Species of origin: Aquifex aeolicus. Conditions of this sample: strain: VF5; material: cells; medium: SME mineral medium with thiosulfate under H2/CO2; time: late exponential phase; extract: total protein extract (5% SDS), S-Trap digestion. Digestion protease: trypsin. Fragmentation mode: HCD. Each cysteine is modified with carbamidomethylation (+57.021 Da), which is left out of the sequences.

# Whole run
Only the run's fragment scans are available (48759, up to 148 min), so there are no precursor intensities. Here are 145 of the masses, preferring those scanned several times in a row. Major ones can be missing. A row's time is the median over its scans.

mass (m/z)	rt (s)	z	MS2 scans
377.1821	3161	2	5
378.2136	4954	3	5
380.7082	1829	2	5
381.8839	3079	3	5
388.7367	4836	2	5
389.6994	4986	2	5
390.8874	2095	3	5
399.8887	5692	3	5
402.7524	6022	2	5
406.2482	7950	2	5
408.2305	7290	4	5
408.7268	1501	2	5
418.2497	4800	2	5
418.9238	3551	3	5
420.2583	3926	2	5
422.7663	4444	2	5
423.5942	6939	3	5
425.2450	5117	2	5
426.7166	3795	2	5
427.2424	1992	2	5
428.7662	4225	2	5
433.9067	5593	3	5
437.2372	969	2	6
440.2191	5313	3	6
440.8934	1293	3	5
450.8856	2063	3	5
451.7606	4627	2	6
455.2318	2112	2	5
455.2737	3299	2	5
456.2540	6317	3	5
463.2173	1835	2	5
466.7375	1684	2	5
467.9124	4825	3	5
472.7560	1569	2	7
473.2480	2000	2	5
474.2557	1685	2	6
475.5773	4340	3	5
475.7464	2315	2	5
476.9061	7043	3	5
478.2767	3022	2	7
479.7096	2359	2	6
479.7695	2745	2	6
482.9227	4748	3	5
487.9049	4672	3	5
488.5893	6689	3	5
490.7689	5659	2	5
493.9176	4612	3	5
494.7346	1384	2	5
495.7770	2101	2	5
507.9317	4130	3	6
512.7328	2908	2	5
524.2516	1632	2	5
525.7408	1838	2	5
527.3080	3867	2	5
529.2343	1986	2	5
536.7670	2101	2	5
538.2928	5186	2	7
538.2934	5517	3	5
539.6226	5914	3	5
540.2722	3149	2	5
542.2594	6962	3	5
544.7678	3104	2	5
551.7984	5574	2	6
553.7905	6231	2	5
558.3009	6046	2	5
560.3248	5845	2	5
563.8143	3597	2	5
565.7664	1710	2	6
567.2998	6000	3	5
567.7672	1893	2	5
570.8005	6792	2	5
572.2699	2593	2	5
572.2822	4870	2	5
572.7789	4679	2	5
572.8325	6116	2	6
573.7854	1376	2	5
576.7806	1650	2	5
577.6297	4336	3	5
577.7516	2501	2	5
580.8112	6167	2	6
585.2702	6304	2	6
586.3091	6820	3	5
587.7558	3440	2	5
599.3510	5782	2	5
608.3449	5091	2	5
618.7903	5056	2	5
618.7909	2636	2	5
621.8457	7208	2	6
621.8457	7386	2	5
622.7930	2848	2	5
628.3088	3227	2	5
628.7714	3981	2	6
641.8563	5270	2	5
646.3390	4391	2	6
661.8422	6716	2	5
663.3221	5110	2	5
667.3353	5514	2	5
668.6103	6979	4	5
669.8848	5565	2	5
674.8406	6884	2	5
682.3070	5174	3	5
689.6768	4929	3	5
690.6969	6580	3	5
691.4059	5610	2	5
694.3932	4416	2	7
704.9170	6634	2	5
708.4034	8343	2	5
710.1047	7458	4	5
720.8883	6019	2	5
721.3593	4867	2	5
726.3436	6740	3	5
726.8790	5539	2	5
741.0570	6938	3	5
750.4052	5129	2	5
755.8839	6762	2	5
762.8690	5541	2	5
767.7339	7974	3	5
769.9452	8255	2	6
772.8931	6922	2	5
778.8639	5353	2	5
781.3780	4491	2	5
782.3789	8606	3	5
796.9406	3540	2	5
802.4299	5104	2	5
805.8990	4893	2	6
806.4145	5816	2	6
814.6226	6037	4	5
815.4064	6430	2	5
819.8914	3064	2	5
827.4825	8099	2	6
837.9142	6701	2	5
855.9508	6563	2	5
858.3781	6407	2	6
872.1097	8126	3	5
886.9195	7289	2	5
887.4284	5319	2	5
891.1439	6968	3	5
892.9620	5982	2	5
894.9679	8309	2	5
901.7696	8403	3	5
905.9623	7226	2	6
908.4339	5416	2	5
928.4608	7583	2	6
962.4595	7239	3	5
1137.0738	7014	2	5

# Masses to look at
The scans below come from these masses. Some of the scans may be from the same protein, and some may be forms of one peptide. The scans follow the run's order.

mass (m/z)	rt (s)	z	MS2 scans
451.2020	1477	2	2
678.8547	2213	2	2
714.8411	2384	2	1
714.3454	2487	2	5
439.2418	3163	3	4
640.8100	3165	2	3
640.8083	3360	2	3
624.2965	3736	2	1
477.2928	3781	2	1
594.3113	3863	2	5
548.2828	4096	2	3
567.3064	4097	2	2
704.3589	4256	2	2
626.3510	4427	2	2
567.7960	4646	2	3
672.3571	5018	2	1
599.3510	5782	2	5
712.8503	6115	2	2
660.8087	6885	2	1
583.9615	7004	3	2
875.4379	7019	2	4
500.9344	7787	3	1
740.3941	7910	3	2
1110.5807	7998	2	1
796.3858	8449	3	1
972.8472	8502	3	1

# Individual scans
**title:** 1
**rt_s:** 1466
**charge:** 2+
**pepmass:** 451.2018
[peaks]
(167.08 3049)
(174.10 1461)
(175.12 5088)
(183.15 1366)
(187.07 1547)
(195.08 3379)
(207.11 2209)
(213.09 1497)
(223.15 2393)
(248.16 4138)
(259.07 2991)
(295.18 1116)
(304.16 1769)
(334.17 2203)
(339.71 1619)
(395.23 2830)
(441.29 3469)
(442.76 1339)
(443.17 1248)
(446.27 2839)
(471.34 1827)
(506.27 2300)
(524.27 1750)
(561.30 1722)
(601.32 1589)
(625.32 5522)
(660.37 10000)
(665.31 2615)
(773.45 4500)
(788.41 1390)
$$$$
Annotated peaks: y5 (625.32); y2 (248.16); b2-H2O (259.07); y3 (395.23); y4-H2O (506.27); y5-H2O²⁺ (304.16); y4 (524.27); b2-CH4SO (213.09)
Candidate sequences: {"EM[Oxidation]TEFTK": "near certain"}
Source protein: Flagellin (flaA, O67803)

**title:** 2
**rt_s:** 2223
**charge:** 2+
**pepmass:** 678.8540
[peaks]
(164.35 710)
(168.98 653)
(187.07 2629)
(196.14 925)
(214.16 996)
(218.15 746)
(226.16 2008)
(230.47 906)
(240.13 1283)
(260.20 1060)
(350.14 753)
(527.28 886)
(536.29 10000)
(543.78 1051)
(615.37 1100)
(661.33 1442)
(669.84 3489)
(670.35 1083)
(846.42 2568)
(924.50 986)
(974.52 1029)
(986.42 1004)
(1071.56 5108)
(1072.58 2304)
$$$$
Annotated peaks: y9²⁺ (536.29); y9 (1071.56); prec-H2O²⁺ (669.84); b2 (187.07); y7 (846.42); internal-PK (226.16); prec-NH3²⁺ (670.35); y2 (260.20); y8 (974.52); y9-H2O²⁺ (527.28)
Candidate sequences: {"EGVPKEEAEQIK": "very likely"}
Source protein: Large ribosomal subunit protein bL12 (rplL, P0A466)

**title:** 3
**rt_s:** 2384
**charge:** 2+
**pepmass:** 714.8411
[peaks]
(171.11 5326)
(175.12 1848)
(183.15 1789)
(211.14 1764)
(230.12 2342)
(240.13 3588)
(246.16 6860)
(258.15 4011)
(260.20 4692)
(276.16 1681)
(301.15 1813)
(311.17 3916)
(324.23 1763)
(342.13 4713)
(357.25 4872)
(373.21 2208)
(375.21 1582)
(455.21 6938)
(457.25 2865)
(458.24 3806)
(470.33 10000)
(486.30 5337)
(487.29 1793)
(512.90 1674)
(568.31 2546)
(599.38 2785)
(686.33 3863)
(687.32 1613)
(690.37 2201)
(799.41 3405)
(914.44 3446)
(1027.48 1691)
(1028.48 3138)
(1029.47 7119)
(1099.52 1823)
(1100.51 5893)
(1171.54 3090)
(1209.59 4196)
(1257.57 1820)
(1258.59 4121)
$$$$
Annotated peaks: y9 (1029.47); y2 (246.16); y10 (1100.51); b2 (171.11); y12 (1258.59); b3 (258.15); b4-H2O (311.17); y6 (686.33); b3-H2O (240.13); y8 (914.44); y7 (799.41); y11 (1171.54); y4 (457.25); internal-SAA (230.12); y1 (175.12)
Candidate sequences: {"AVSAAN[Deamidated]DINDPNAR": "near certain"}
Source protein: Flagellin (flaA, O67803)

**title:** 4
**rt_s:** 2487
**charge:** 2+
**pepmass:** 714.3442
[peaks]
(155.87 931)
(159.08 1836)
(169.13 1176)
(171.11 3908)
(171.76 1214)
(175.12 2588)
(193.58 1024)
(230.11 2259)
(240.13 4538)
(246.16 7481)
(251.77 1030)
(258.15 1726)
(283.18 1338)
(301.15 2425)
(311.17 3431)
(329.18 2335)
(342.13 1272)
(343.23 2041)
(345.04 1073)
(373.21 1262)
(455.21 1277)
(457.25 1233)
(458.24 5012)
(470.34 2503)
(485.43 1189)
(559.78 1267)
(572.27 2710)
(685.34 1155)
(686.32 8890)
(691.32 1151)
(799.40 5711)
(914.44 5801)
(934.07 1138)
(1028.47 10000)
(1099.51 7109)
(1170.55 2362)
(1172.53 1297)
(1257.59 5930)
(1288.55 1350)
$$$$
Compared with scan 3, this peptide measures about 0.99 Da lighter. Shared peaks include that scan's b2, b3, y1, y2, y4, y6, y7 and y8. Shifted by that mass: scan 3's y9 to 1028.47, y10 to 1099.51, y11 to 1170.55, y12 to 1257.59.
Annotated peaks: y9 (1028.47); y6 (686.32); y2 (246.16); y10 (1099.51); y12 (1257.59); y8 (914.44); y7 (799.40); b3-H2O (240.13); b2 (171.11); b4-H2O (311.17); y5 (572.27); y1 (175.12); y11 (1170.55); b4 (329.18); internal-SAA (230.11); internal-SA (159.08); b3 (258.15); y4 (457.25)
Candidate sequences: {"AVSAANDINDPNAR": "near certain"}
Source protein: Flagellin (flaA, O67803)

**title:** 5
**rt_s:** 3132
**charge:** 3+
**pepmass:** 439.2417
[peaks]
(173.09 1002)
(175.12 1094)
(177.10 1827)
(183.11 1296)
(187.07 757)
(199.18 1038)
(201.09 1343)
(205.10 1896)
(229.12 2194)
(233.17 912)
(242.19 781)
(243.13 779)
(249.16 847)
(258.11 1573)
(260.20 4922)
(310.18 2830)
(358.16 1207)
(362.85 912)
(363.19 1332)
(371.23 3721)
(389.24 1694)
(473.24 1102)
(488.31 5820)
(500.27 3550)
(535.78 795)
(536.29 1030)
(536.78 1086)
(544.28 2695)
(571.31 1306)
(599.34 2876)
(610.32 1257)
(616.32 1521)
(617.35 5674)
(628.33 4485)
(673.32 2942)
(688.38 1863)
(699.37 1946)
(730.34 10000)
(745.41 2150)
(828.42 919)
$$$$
Annotated peaks: y4 (488.31); y5 (617.35); y2 (260.20); b6 (628.33); b3 (371.23); b4 (500.27); y5-H2O (599.34); internal-EV (229.12); y7 (745.41); b7 (699.37); y6 (688.38); y3 (389.24); internal-EAG (258.11); internal-EA (201.09); b5 (571.31); b6-H2O (610.32); internal-EVE (358.16); internal-EA-CO (173.09); b8 (828.42); b2 (242.19); internal-LE (243.13)
Candidate sequences: {"KLEEAGAEVELK": "near certain"}
Source protein: Large ribosomal subunit protein bL12 (rplL, P0A466)
Likely co-fragmented peptide: FGEAYYK, 2+, precursor 439.21. Ions: b2 (205.10); y2 (310.18); y3 (473.24); y4 (544.28); y5 (673.32); y6 (730.34)

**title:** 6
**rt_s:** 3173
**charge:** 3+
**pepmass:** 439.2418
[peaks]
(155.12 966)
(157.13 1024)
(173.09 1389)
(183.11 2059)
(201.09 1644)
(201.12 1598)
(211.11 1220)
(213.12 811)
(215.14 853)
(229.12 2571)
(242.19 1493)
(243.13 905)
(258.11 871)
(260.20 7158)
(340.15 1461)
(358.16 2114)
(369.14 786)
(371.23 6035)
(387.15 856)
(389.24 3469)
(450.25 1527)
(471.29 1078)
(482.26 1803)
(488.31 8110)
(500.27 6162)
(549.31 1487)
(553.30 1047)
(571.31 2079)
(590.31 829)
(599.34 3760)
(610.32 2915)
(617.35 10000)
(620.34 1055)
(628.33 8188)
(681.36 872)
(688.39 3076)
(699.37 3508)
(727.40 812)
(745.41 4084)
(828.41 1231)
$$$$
Same precursor as scan 5. Recurring here: that scan's b7, b8, y2, y3, y4, y5, y6 and y7.
Annotated peaks: y5 (617.35); b6 (628.33); y4 (488.31); y2 (260.20); b4 (500.27); b3 (371.23); y7 (745.41); y5-H2O (599.34); b7 (699.37); y3 (389.24); y6 (688.39); b6-H2O (610.32); internal-EV (229.12); internal-EVE (358.16); b5 (571.31); b4-H2O (482.26); internal-EA (201.09); internal-EV-CO (201.12); b2 (242.19); internal-EVE-H2O (340.15); internal-EA-CO (173.09); b8 (828.41); internal-EV-H2O (211.11); b5-H2O (553.30); internal-LE (243.13); b7-H2O (681.36); internal-EAG (258.11); internal-EEAG (387.15); internal-LE-CO (215.14); y7-H2O (727.40)
Candidate sequences: {"KLEEAGAEVELK": "near certain"}
Source protein: Large ribosomal subunit protein bL12 (rplL, P0A466)

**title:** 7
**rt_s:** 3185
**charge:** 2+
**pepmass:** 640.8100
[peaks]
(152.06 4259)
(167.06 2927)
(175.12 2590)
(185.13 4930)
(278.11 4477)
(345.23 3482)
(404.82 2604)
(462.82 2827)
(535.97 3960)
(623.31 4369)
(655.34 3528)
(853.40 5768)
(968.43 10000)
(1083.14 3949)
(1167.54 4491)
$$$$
Annotated peaks: y8 (968.43); y7 (853.40); b2 (185.13); y10 (1167.54); y5 (623.31); y3 (345.23); y1 (175.12)
Candidate sequences: {"IAQDTEYN[Deamidated]GIR": "near certain"}
Source protein: Flagellin (flaA, O67803)

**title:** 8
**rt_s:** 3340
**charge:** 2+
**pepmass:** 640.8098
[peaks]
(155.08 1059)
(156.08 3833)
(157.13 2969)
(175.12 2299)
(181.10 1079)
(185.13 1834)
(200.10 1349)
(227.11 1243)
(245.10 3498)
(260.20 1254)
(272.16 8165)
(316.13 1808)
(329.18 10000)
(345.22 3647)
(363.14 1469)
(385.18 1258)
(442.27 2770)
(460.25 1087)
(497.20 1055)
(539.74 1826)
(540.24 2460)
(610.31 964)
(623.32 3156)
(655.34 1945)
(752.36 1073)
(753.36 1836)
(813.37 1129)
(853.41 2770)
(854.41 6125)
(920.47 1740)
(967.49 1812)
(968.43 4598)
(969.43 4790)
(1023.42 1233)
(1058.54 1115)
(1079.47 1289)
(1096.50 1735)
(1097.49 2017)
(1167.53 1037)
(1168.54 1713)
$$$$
The same precursor as scan 7, but 3 min later. The peaks in common include scan 7's b2, y1, y3, y5, y7, y8 and y10.
Annotated peaks: y8 M+1 (969.43); y8 (968.43); y3 (345.22); y5 (623.32); a2 (157.13); y7 (853.41); y9-H2O²⁺ M+1 (540.24); y1 (175.12); b2 (185.13); y9-H2O²⁺ (539.74); y9 (1096.50); y9-NH3 (1079.47); y4 (460.25); y6 (752.36); y10 (1167.53)
Candidate sequences: {"IAQDTEYN[Deamidated]GIR": "near certain"}
Source protein: Flagellin (flaA, O67803)

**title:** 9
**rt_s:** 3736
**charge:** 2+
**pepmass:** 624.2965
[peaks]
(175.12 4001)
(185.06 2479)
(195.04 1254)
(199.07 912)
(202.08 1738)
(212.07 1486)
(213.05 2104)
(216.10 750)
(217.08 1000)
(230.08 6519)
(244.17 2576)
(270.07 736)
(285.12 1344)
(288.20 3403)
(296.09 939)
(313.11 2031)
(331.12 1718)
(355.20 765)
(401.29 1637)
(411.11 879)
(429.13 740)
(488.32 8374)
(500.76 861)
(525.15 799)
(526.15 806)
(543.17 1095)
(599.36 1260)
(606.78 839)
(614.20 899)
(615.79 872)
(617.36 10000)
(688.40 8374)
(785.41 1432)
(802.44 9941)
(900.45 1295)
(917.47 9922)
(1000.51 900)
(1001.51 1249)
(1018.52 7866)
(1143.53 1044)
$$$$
Annotated peaks: y5 (617.36); y7 (802.44); y8 (917.47); y4 (488.32); y6 (688.40); y9 (1018.52); b2 (230.08); y1 (175.12); y2 (288.20); b2-NH3 (213.05); b3-H2O (313.11); a2 (202.08); b3 (331.12); y3 (401.29); b2-H2O (212.07); y7-NH3 (785.41); y8-NH3 (900.45); y5-H2O (599.36); b5-NH3 (543.17); internal-TD (217.08); internal-TD-H2O (199.07); y9-H2O (1000.51); b6-NH3 (614.20); prec-NH3²⁺ (615.79); y9-H2O²⁺ (500.76); internal-NT (216.10); b4-NH3 (429.13)
Candidate sequences: {"DNTDNAESIIR": "near certain"}
Source protein: Flagellin (flaA, O67803)

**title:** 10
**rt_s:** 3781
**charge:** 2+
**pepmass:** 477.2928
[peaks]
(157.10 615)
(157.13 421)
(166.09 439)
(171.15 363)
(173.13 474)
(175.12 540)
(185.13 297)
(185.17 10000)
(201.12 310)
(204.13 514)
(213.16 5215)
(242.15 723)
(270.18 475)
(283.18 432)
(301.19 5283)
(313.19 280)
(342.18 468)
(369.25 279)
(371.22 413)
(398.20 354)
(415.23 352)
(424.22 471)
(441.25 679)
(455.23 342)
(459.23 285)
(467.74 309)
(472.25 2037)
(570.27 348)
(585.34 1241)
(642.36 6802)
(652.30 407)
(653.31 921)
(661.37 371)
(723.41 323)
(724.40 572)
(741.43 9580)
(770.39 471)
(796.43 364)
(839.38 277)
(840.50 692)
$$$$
Annotated peaks: a2 (185.17); y8 (741.43); y7 (642.36); y3 (301.19); b2 (213.16); y5 (472.25); y6 (585.34); y9 (840.50); internal-VG (157.10); y8-NH3 (724.40); y2 (204.13); internal-VGL (270.18); internal-GLGN (342.18); y3-H2O (283.18); y8²⁺ (371.22); y4-NH3 (398.20); y4 (415.23); y5-NH3 (455.23); b4 (369.25)
Candidate sequences: {"LVVGLGNPGK": "near certain"}
Source protein: Peptidyl-tRNA hydrolase (pth, O66677)

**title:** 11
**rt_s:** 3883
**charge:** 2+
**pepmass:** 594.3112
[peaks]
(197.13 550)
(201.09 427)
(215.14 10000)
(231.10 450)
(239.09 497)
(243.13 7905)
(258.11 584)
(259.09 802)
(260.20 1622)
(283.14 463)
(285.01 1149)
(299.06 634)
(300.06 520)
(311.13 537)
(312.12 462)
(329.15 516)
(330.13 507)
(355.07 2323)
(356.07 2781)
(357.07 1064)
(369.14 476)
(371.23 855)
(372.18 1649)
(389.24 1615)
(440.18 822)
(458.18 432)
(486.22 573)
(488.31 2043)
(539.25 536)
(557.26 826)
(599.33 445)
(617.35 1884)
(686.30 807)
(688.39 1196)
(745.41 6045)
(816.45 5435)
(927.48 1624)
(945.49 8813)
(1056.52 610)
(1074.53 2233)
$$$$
Against scan 5, this peptide measures about 128.10 Da lighter. Recurring here: that scan's y2, y3, y4, y5, y6 and y7. Shifted by that mass: that scan's b3 to 243.13 (b2 here), b4 to 372.18 (b3 here).
Annotated peaks: a2 (215.14); y9 (945.49); b2 (243.13); y7 (745.41); y8 (816.45); y10 (1074.53); y4 (488.31); y5 (617.35); b3 (372.18); y9-H2O (927.48); y2 (260.20); y3 (389.24); y6 (688.39); y3-H2O (371.23); internal-EE (259.09); y10-H2O (1056.52); internal-EAG (258.11); internal-EAGA (329.15); internal-EEA (330.13); internal-EEA-H2O (312.12); internal-EE-CO (231.10); internal-EA (201.09)
Candidate sequences: {"LEEAGAEVELK": "near certain"}
Source protein: Large ribosomal subunit protein bL12 (rplL, P0A466)

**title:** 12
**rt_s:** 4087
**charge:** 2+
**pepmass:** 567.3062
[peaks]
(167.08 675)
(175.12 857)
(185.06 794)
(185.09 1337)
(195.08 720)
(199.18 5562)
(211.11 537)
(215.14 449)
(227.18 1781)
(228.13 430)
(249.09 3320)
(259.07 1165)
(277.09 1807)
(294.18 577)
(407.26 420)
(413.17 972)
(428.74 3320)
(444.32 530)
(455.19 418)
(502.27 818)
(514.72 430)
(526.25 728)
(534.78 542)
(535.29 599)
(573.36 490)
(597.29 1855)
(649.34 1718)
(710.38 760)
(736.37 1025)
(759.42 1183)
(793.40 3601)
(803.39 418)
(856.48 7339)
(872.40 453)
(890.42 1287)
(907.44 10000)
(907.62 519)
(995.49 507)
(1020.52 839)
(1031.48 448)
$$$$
Annotated peaks: y8 (907.44); a2 (199.18); y7 (793.40); b2 (227.18); y5 (649.34); y6 (736.37); y1 (175.12); y9 (1020.52); y4 (502.27); internal-LN (228.13)
Candidate sequences: {"LLNGSFNNVR": "near certain"}
Source protein: Flagellin (flaA, O67803)
Likely co-fragmented peptide: M[Oxidation]EPGEEIAIK, 2+, precursor 566.78. Ions: b2 (277.09); y4 (444.32); y5 (573.36); y7 (759.42); y8 (856.48)

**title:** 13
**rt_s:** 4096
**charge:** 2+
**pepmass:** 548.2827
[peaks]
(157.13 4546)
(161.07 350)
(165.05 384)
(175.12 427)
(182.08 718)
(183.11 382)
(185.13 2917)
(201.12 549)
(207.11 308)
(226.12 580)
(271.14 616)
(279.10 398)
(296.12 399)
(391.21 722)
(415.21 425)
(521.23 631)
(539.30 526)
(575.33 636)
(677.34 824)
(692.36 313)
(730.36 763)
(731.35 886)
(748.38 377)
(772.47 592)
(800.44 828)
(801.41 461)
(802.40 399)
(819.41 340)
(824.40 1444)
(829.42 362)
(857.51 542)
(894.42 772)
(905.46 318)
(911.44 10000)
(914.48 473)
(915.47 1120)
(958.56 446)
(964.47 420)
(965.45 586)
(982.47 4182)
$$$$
Annotated peaks: b7 (824.40); y8-NH3 (915.47); b6 (677.34); y8-H2O (914.48); y7-H2O (801.41); y1 (175.12); y7-NH3 (802.40); y7 (819.41)
Candidate sequences: {"YIGTQNFPR": "very likely"}
Source protein: Peptidyl-tRNA hydrolase (pth, O66677)

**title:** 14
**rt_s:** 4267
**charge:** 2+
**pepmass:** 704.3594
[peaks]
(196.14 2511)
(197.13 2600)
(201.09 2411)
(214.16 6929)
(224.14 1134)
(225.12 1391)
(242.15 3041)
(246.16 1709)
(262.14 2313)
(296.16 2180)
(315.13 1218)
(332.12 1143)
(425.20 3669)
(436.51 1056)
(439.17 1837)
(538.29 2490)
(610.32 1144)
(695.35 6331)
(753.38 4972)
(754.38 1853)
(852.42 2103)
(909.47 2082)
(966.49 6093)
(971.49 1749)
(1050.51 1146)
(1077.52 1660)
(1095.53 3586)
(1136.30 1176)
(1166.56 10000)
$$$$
Annotated peaks: y11 (1166.56); a2 (214.16); prec-H2O²⁺ (695.35); y9 (966.49); y6 (753.38); y3 (425.20); y10 (1095.53); b2 (242.15); y4 (538.29); internal-AE (201.09); y2 (262.14); b3-NH3 (296.16); b9-H2O (852.42); y8 (909.47); y10-H2O (1077.52); b2-NH3 (225.12); internal-AEGG (315.13); b2-H2O (224.14)
Candidate sequences: {"QIAEGGVSQIYDK": "near certain"}
Source protein: Flagellin (flaA, O67803)

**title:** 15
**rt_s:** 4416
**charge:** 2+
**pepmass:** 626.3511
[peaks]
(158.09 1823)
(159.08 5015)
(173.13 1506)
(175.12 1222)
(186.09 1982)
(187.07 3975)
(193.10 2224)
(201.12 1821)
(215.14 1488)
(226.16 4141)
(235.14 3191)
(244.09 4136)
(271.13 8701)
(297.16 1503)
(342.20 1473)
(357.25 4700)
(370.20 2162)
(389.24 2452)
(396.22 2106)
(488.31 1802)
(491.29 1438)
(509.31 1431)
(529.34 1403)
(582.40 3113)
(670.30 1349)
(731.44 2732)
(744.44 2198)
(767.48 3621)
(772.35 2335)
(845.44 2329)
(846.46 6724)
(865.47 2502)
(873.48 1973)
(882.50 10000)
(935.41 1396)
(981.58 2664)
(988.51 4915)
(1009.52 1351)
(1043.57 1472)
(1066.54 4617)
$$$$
Annotated peaks: y8 (882.50); b2 (271.13); y3 (357.25); y7 (767.48); y5 (582.40); y9 (981.58); y8-NH3 (865.47); b3 (370.20); a3 (342.20); y9²⁺ (491.29); b6 (670.30)
Candidate sequences: {"[Formyl]-ELVDNAPKPIK": "very likely"}
Source protein: Large ribosomal subunit protein bL12 (rplL, P0A466)

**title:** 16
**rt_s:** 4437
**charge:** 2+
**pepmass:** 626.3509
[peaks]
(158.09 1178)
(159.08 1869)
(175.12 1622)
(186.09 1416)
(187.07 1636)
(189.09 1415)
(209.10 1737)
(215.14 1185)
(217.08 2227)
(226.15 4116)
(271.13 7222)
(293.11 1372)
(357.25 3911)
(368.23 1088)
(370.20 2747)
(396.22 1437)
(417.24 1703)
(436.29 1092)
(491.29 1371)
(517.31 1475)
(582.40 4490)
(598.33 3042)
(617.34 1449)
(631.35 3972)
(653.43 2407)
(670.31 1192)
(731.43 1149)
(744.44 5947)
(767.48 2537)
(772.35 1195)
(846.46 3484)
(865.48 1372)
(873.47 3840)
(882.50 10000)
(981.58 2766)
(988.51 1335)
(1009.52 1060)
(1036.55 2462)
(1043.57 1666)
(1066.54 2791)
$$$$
The same precursor as scan 15 and at about the same time. Shared peaks include scan 15's b3, b6, y3, y5, y7, y8, y9 and y9²⁺.
Annotated peaks: y8 (882.50); b2 (271.13); y5 (582.40); internal-PK (226.15); y3 (357.25); y9 (981.58); b3 (370.20); y7 (767.48); y6 (653.43); prec-H2O²⁺ (617.34); internal-NA (186.09); y8-NH3 (865.48); y9²⁺ (491.29); b6 (670.31); internal-NA-CO (158.09); internal-PKPI (436.29)
Candidate sequences: {"[Formyl]-ELVDNAPKPIK": "very likely"}
Source protein: Large ribosomal subunit protein bL12 (rplL, P0A466)

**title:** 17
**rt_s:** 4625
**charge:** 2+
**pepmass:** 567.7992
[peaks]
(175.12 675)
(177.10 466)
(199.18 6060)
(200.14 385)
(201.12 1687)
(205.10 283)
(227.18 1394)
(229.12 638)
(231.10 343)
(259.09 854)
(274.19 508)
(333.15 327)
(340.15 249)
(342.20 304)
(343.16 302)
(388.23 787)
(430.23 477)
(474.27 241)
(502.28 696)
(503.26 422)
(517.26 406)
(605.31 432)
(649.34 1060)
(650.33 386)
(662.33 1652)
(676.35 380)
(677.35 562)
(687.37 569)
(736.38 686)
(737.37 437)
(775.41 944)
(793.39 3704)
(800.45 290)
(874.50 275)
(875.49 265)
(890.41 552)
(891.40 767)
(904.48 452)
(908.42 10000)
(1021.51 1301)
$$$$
Compared with scan 12, this peptide measures about 0.99 Da heavier. The peaks in common include scan 12's b2, y1, y4, y5, y6 and y7. Moved by the same mass: scan 12's y8 to 908.42, y9 to 1021.51.
Annotated peaks: y8 (908.42); a2 (199.18); y7 (793.39); internal-LN[Deamidated]-CO (201.12); b2 (227.18); y9 (1021.51); y5 (649.34); y3 (388.23); y8-NH3 (891.40); y4 (502.28); y6 (736.38); y1 (175.12); internal-LN[Deamidated] (229.12); y8-H2O (890.41); y2 (274.19); b3 (342.20)
Candidate sequences: {"LLN[Deamidated]GSFNNVR": "near certain"}
Source protein: Flagellin (flaA, O67803)

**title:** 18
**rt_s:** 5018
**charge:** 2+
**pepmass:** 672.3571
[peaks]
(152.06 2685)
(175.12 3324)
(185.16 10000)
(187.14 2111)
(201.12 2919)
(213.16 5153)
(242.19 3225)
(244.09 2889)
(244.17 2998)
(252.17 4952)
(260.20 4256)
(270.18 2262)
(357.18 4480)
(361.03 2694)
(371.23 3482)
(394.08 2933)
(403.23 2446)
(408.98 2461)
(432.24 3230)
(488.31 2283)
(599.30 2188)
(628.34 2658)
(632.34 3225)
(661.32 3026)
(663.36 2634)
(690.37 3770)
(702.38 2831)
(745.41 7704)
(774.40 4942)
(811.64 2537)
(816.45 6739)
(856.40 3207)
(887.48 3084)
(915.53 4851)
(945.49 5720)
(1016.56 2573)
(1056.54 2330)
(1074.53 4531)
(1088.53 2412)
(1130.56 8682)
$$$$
Relative to scan 6, this peptide measures about 28.00 Da heavier. Shared peaks include that scan's y2, y4 and y7. Moved by the same mass: that scan's b2 to 270.18, b5 to 599.30, b8 to 856.40.
Annotated peaks: y7 (745.41); y8 (816.45); y9 (945.49); b2-H2O (252.17); y10 (1074.53); internal-GAEV (357.18); y2 (260.20); a3 (371.23); a2 (242.19); b8 (856.40); prec-H2O²⁺ (663.36); y4 (488.31); b2 (270.18); b5 (599.30)
Candidate sequences: {"[Formyl]-KLEEAGAEVELK": "very likely"}
Source protein: Large ribosomal subunit protein bL12 (rplL, P0A466)

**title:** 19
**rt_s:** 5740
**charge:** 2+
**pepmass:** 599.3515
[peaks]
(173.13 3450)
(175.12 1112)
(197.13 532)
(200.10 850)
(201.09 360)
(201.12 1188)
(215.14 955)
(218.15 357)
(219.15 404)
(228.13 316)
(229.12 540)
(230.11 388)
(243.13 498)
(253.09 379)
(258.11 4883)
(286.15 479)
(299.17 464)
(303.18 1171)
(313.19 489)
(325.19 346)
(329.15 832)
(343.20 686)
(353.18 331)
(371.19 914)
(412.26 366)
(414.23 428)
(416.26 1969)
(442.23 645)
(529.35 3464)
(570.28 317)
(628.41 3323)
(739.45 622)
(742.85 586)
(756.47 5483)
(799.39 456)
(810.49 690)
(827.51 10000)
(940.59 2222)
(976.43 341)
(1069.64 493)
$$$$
Annotated peaks: y7 (827.51); y6 (756.47); b3 (258.11); y4 (529.35); y5 (628.41); y8 (940.59); y3 (416.26); y2 (303.18); y1 (175.12); internal-EI-CO (215.14); b4 (371.19); internal-AQ (200.10); y7-NH3 (810.49); a4 (343.20); b5 (442.23); y6-NH3 (739.45); internal-EI (243.13); y9 (1069.64); internal-IAQ (313.19); y2-NH3 (286.15); internal-AQV (299.17); a5 (414.23); a3 (230.11); internal-IAQV (412.26); internal-AE (201.09); b4-H2O (353.18); internal-QV (228.13)
Candidate sequences: {"GAEIAQVLIQR": "near certain"}
Source protein: Flagellin (flaA, O67803)

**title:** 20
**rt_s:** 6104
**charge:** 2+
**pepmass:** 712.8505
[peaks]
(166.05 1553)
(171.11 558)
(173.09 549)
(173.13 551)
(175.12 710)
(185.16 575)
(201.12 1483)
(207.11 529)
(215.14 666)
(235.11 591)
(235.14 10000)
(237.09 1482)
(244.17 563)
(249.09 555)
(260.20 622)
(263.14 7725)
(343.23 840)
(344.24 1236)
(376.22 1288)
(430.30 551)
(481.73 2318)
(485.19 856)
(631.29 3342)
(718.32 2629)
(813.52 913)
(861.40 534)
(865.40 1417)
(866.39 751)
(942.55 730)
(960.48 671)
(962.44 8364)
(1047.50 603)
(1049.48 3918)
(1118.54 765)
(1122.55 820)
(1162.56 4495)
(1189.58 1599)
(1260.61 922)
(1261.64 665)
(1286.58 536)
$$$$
Annotated peaks: a2 (235.14); y8 (962.44); b2 (263.14); y10 (1162.56); y9 (1049.48); y5 (631.29); y6 (718.32); y8²⁺ (481.73); internal-LS (201.12); y7 (865.40); b3 (376.22); internal-PEEE (485.19); y11 (1261.64); internal-FS (235.11); internal-LS-CO (173.13); internal-FS-CO (207.11)
Candidate sequences: {"YVLSPFSPEEEK": "near certain"}
Source protein: Peptidyl-tRNA hydrolase (pth, O66677)

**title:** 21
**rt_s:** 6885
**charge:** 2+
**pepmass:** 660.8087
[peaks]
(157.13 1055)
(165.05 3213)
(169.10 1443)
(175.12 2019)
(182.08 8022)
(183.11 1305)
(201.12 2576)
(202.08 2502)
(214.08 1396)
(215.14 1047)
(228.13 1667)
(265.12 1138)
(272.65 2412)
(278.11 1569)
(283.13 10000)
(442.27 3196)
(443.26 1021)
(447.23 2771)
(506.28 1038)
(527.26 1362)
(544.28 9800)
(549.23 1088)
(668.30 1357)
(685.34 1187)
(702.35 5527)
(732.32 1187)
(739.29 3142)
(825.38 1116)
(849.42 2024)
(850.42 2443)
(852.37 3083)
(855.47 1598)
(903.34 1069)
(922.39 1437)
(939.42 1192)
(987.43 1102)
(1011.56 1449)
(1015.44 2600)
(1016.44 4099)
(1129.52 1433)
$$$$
Annotated peaks: y2 (283.13); y1 (182.08); b2 (228.13); b8-NH3 (922.39); b5 (668.30); b8 (939.42); y2-H2O (265.12)
Candidate sequences: {"INYNYEAAVTY": "near certain"}
Source protein: Flagellin (flaA, O67803)

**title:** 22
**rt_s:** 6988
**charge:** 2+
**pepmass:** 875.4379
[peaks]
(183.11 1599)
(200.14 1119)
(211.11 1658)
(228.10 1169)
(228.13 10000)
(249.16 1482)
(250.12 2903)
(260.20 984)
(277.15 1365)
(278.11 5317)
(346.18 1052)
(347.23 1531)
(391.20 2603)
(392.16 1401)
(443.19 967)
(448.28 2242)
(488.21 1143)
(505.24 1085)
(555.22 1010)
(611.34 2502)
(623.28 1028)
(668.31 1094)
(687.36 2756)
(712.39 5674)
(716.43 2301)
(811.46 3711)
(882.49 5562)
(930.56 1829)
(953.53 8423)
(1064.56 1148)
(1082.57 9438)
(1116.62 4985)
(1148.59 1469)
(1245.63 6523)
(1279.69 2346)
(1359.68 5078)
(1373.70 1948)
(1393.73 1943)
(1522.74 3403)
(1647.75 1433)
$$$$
Relative to scan 21, the neutral mass is about 429.26 Da heavier. Recurring here: scan 21's b2 and b5. Shifted by that mass: scan 21's y1 to 611.34 (y5 here), y2 to 712.39 (y6 here).
Annotated peaks: b2 (228.13); y10 (1082.57); y9 (953.53); y11 (1245.63); y6 (712.39); y8 (882.49); internal-NY (278.11); y12 (1359.68); y7 (811.46); y13 (1522.74); internal-NY-CO (250.12); b3 (391.20); y5 (611.34); y4 (448.28); b2-NH3 (211.11); y3 (347.23); internal-NYN (392.16); y10-H2O (1064.56); b4-NH3 (488.21); a2 (200.14); b5 (668.31); b4 (505.24); internal-NYNY (555.22); y2 (260.20)
Candidate sequences: {"INYNYEAAVTYTSLK": "near certain"}
Source protein: Flagellin (flaA, O67803)

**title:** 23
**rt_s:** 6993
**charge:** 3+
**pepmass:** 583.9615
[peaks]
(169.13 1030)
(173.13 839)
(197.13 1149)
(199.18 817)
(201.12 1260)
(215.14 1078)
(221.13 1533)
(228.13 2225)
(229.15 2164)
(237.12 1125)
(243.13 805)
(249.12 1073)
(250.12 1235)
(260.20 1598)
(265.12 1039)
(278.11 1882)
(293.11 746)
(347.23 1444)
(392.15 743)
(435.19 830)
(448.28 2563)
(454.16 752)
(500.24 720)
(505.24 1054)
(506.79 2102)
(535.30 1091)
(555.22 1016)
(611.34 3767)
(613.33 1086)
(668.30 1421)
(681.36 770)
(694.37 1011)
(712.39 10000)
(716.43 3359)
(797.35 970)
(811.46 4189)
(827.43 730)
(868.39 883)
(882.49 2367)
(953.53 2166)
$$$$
The same neutral mass as scan 22, at another charge and at about the same time. Shared peaks include scan 22's y2, y3, y4, y5, y6, y7, y8 and y9.
Annotated peaks: y6 (712.39); y7 (811.46); y5 (611.34); y4 (448.28); y8 (882.49); b2 (228.13); y9 (953.53); internal-NY (278.11); y2 (260.20); y3 (347.23); b5 (668.30); internal-VT (201.12); internal-NY-CO (250.12); internal-TY-CO (237.12); b4 (505.24); internal-TY (265.12); internal-NYNY (555.22); y6-H2O (694.37); b6 (797.35); b7 (868.39); internal-VT-CO (173.13); internal-YEAA (435.19); internal-YE (293.11); internal-NYN (392.15)
Candidate sequences: {"INYNYEAAVTYTSLK": "near certain"}
Source protein: Flagellin (flaA, O67803)

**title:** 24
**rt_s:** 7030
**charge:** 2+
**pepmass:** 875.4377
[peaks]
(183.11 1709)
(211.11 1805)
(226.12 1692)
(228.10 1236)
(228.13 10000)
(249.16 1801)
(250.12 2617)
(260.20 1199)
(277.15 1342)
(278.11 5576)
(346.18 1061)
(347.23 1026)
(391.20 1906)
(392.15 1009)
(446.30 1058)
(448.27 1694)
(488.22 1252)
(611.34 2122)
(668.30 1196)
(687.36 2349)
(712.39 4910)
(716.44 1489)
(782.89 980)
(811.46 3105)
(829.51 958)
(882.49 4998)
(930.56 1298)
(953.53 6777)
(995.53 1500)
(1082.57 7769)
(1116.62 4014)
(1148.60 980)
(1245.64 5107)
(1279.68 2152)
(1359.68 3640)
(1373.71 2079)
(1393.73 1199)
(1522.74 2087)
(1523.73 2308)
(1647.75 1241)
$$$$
The same precursor as scan 22. The peaks in common include scan 22's y6, y7, y8, y9, y10, y11, y12 and y13.
Annotated peaks: b2 (228.13); y10 (1082.57); y9 (953.53); internal-NY (278.11); y11 (1245.64); y8 (882.49); y6 (712.39); y12 (1359.68); y7 (811.46); internal-NY-CO (250.12); y13 M+1 (1523.73); y5 (611.34); y13 (1522.74); b3 (391.20); b2-NH3 (211.11); y4 (448.27); b4-NH3 (488.22); y2 (260.20); b5 (668.30); y3 (347.23); internal-NYN (392.15)
Candidate sequences: {"INYNYEAAVTYTSLK": "near certain"}
Source protein: Flagellin (flaA, O67803)

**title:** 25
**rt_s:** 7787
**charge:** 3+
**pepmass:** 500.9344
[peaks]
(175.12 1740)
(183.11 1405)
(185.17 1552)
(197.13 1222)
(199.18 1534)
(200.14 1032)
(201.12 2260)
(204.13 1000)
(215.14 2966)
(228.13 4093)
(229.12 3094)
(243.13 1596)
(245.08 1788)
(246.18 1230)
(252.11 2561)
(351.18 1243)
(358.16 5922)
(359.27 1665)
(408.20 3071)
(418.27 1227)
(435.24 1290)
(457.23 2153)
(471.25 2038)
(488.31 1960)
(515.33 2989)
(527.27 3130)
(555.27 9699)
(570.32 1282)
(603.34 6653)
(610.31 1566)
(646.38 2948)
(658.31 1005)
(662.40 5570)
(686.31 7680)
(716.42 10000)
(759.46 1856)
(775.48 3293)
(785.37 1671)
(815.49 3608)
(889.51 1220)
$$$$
Annotated peaks: y6 (716.42); b5 (555.27); b6 (686.31); y5 (603.34); internal-IDE (358.16); y7 (815.49); a5 (527.27); internal-ID (229.12); b4 (408.20); b2 (252.11); internal-ID-CO (201.12); internal-VIDE (457.23); y4 (488.31); internal-DE (245.08); b7 (785.37); y3 (359.27); b3 (351.18); y2 (246.18); a6 (658.31)
Candidate sequences: {"HNVGFMVIDELVK": "near certain"}
Source protein: Peptidyl-tRNA hydrolase (pth, O66677)
Likely co-fragmented peptide: ELLDILTGK, 2+, precursor 501.30. Ions: y2 (204.13); b2 (243.13); y4 (418.27); b4 (471.25); y6 (646.38); y7 (759.46)

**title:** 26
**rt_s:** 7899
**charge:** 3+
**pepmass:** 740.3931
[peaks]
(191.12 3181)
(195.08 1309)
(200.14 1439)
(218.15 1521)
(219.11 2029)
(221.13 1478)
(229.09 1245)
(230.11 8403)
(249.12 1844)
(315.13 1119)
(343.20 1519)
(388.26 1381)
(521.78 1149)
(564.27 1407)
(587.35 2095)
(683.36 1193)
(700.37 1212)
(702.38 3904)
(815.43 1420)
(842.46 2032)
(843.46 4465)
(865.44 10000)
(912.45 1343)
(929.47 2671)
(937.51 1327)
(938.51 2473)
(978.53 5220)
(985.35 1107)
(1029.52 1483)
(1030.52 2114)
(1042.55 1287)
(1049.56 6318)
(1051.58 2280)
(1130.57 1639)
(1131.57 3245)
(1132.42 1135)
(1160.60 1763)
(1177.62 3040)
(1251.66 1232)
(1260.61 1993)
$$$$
Annotated peaks: y8 (865.44); b2 (230.11); y10 (1049.56); y9 (978.53); y7 (702.38); y11 (1177.62); b9 (929.47); y6 (587.35); y11-NH3 (1160.60); y2 (218.15); b3 (343.20); y2-H2O (200.14); b8 (815.43); y4 (388.26); b9-NH3 (912.45); b10 (1042.55); internal-NN (229.09); internal-DAQ (315.13)
Candidate sequences: {"TQIGSTINNLQAIYDAQAVAK": "near certain"}
Source protein: Flagellin (flaA, O67803)

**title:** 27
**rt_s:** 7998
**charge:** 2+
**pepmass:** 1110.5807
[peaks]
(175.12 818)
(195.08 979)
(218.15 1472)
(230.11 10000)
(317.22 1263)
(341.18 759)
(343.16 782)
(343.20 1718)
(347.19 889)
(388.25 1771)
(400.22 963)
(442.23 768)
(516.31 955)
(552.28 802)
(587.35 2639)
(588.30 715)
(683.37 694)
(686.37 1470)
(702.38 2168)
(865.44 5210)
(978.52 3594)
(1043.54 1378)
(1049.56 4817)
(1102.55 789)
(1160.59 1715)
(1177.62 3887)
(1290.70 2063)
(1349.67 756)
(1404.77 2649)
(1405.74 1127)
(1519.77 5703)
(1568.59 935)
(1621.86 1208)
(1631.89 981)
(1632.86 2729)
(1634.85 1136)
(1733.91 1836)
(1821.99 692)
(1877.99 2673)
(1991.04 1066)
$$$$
Relative to scan 26, this peptide measures about 0.99 Da heavier. Recurring here: that scan's y2, y4, y6, y7, y8, y9, y10 and y11. Shifted by that mass: scan 26's b10 to 1043.54.
Annotated peaks: b2 (230.11); y14 (1519.77); y8 (865.44); y10 (1049.56); y11 (1177.62); y9 (978.52); y15 (1632.86); y13 (1404.77); y6 (587.35); y7 (702.38); y12 (1290.70); y16 (1733.91); y4 (388.25); b3 (343.20); y11-NH3 (1160.59); y2 (218.15); b10 (1043.54); y3 (317.22); y19 (1991.04); b4 (400.22); y5 (516.31); internal-IN[Deamidated]N (343.16); b6 (588.30); b7-H2O (683.37)
Candidate sequences: {"TQIGSTIN[Deamidated]NLQAIYDAQAVAK": "likely", "TQIGSTINN[Deamidated]LQAIYDAQAVAK": "long shot"}
Localization is not certain.
Source protein: Flagellin (flaA, O67803)

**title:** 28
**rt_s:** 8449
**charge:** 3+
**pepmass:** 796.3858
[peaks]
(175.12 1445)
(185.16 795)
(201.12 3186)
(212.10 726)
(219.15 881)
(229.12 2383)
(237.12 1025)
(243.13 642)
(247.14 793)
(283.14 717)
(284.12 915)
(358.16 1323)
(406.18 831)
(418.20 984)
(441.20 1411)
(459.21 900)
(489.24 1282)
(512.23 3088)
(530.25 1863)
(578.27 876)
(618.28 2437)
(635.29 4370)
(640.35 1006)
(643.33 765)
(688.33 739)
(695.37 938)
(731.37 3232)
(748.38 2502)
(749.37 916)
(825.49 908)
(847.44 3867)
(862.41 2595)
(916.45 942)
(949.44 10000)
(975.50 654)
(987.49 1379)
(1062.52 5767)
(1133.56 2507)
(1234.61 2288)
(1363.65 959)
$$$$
Annotated peaks: y10 (987.49); a2 (237.12); y9 (916.45); y7 (688.33)
Candidate sequences: {"TYTDTVTLDQ[Deamidated]FIADINNQAGGK selected as M+1": "toss-up"}
Source protein: Flagellin (flaA, O67803), if the peptide is right

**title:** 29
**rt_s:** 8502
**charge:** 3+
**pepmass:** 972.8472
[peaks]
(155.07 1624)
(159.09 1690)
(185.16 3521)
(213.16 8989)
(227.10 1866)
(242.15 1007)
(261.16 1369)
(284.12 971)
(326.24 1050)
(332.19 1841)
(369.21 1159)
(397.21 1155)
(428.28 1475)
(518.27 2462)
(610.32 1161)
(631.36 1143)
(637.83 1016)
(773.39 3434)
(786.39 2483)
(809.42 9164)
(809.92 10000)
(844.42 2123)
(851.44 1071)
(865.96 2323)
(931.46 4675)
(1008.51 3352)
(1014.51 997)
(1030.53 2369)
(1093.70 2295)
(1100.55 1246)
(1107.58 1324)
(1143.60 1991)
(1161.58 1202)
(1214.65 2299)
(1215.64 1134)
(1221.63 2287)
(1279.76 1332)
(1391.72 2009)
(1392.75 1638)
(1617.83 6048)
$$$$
Annotated peaks: y9 (931.46); y7 (773.39); y10 (1030.53); y12 (1214.65); y24-H2O²⁺ (1221.63); y8 (844.42); y11 (1143.60); b12 (1161.58); internal-AGL (242.15); b11 (1014.51)
Candidate sequences: {"ILSAADDASGLFIADQLALVSAGLEQGNR selected as M+1": "very likely"}
Source protein: Flagellin (flaA, O67803)

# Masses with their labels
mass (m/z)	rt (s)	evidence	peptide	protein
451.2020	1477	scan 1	EM[Oxidation]TEFTK	flaA
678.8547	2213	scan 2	EGVPKEEAEQIK	rplL
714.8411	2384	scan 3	AVSAAN[Deamidated]DINDPNAR	flaA
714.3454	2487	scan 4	AVSAANDINDPNAR	flaA
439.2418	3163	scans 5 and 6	KLEEAGAEVELK	rplL
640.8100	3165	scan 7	IAQDTEYN[Deamidated]GIR	flaA
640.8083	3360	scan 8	IAQDTEYN[Deamidated]GIR	flaA
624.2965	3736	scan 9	DNTDNAESIIR	flaA
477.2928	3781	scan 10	LVVGLGNPGK	pth
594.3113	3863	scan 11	LEEAGAEVELK	rplL
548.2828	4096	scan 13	YIGTQNFPR	pth
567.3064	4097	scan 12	LLNGSFNNVR	flaA
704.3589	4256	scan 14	QIAEGGVSQIYDK	flaA
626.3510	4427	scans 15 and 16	[Formyl]-ELVDNAPKPIK	rplL
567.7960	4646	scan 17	LLN[Deamidated]GSFNNVR	flaA
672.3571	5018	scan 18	[Formyl]-KLEEAGAEVELK	rplL
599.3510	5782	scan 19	GAEIAQVLIQR	flaA
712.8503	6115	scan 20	YVLSPFSPEEEK	pth
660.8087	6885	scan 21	INYNYEAAVTY	flaA
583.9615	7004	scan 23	INYNYEAAVTYTSLK	flaA
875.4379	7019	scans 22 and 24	INYNYEAAVTYTSLK	flaA
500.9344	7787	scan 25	HNVGFMVIDELVK	pth
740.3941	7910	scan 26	TQIGSTINNLQAIYDAQAVAK	flaA
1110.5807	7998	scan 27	TQIGSTIN[Deamidated]NLQAIYDAQAVAK (site uncertain)	flaA
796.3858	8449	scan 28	TYTDTVTLDQ[Deamidated]FIADINNQAGGK selected as M+1 (uncertain)	flaA, if the peptide is right
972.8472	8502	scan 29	ILSAADDASGLFIADQLALVSAGLEQGNR selected as M+1	flaA

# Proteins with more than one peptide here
- Scans 1, 3, 4, 7, 8, 9, 12, 14, 17, 19, 21, 22, 23, 24, 26, 27 and 29: 11 peptides of Flagellin (flaA, O67803). These scans cover residues 5-19, 38-66, 76-88, 96-109, 126-146, 427-437, 447-478 and 485-491 of its 518 residues. Scan 28 may belong here too.
- Scans 2, 5, 6, 11, 15, 16 and 18: 4 peptides of Large ribosomal subunit protein bL12 (rplL, P0A466). These scans cover residues 93-115 and 117-128 of its 128 residues.
- Scans 10, 13, 20 and 25: 4 peptides of Peptidyl-tRNA hydrolase (pth, O66677). These scans cover residues 5-14, 21-33, 122-130 and 147-158 of its 192 residues.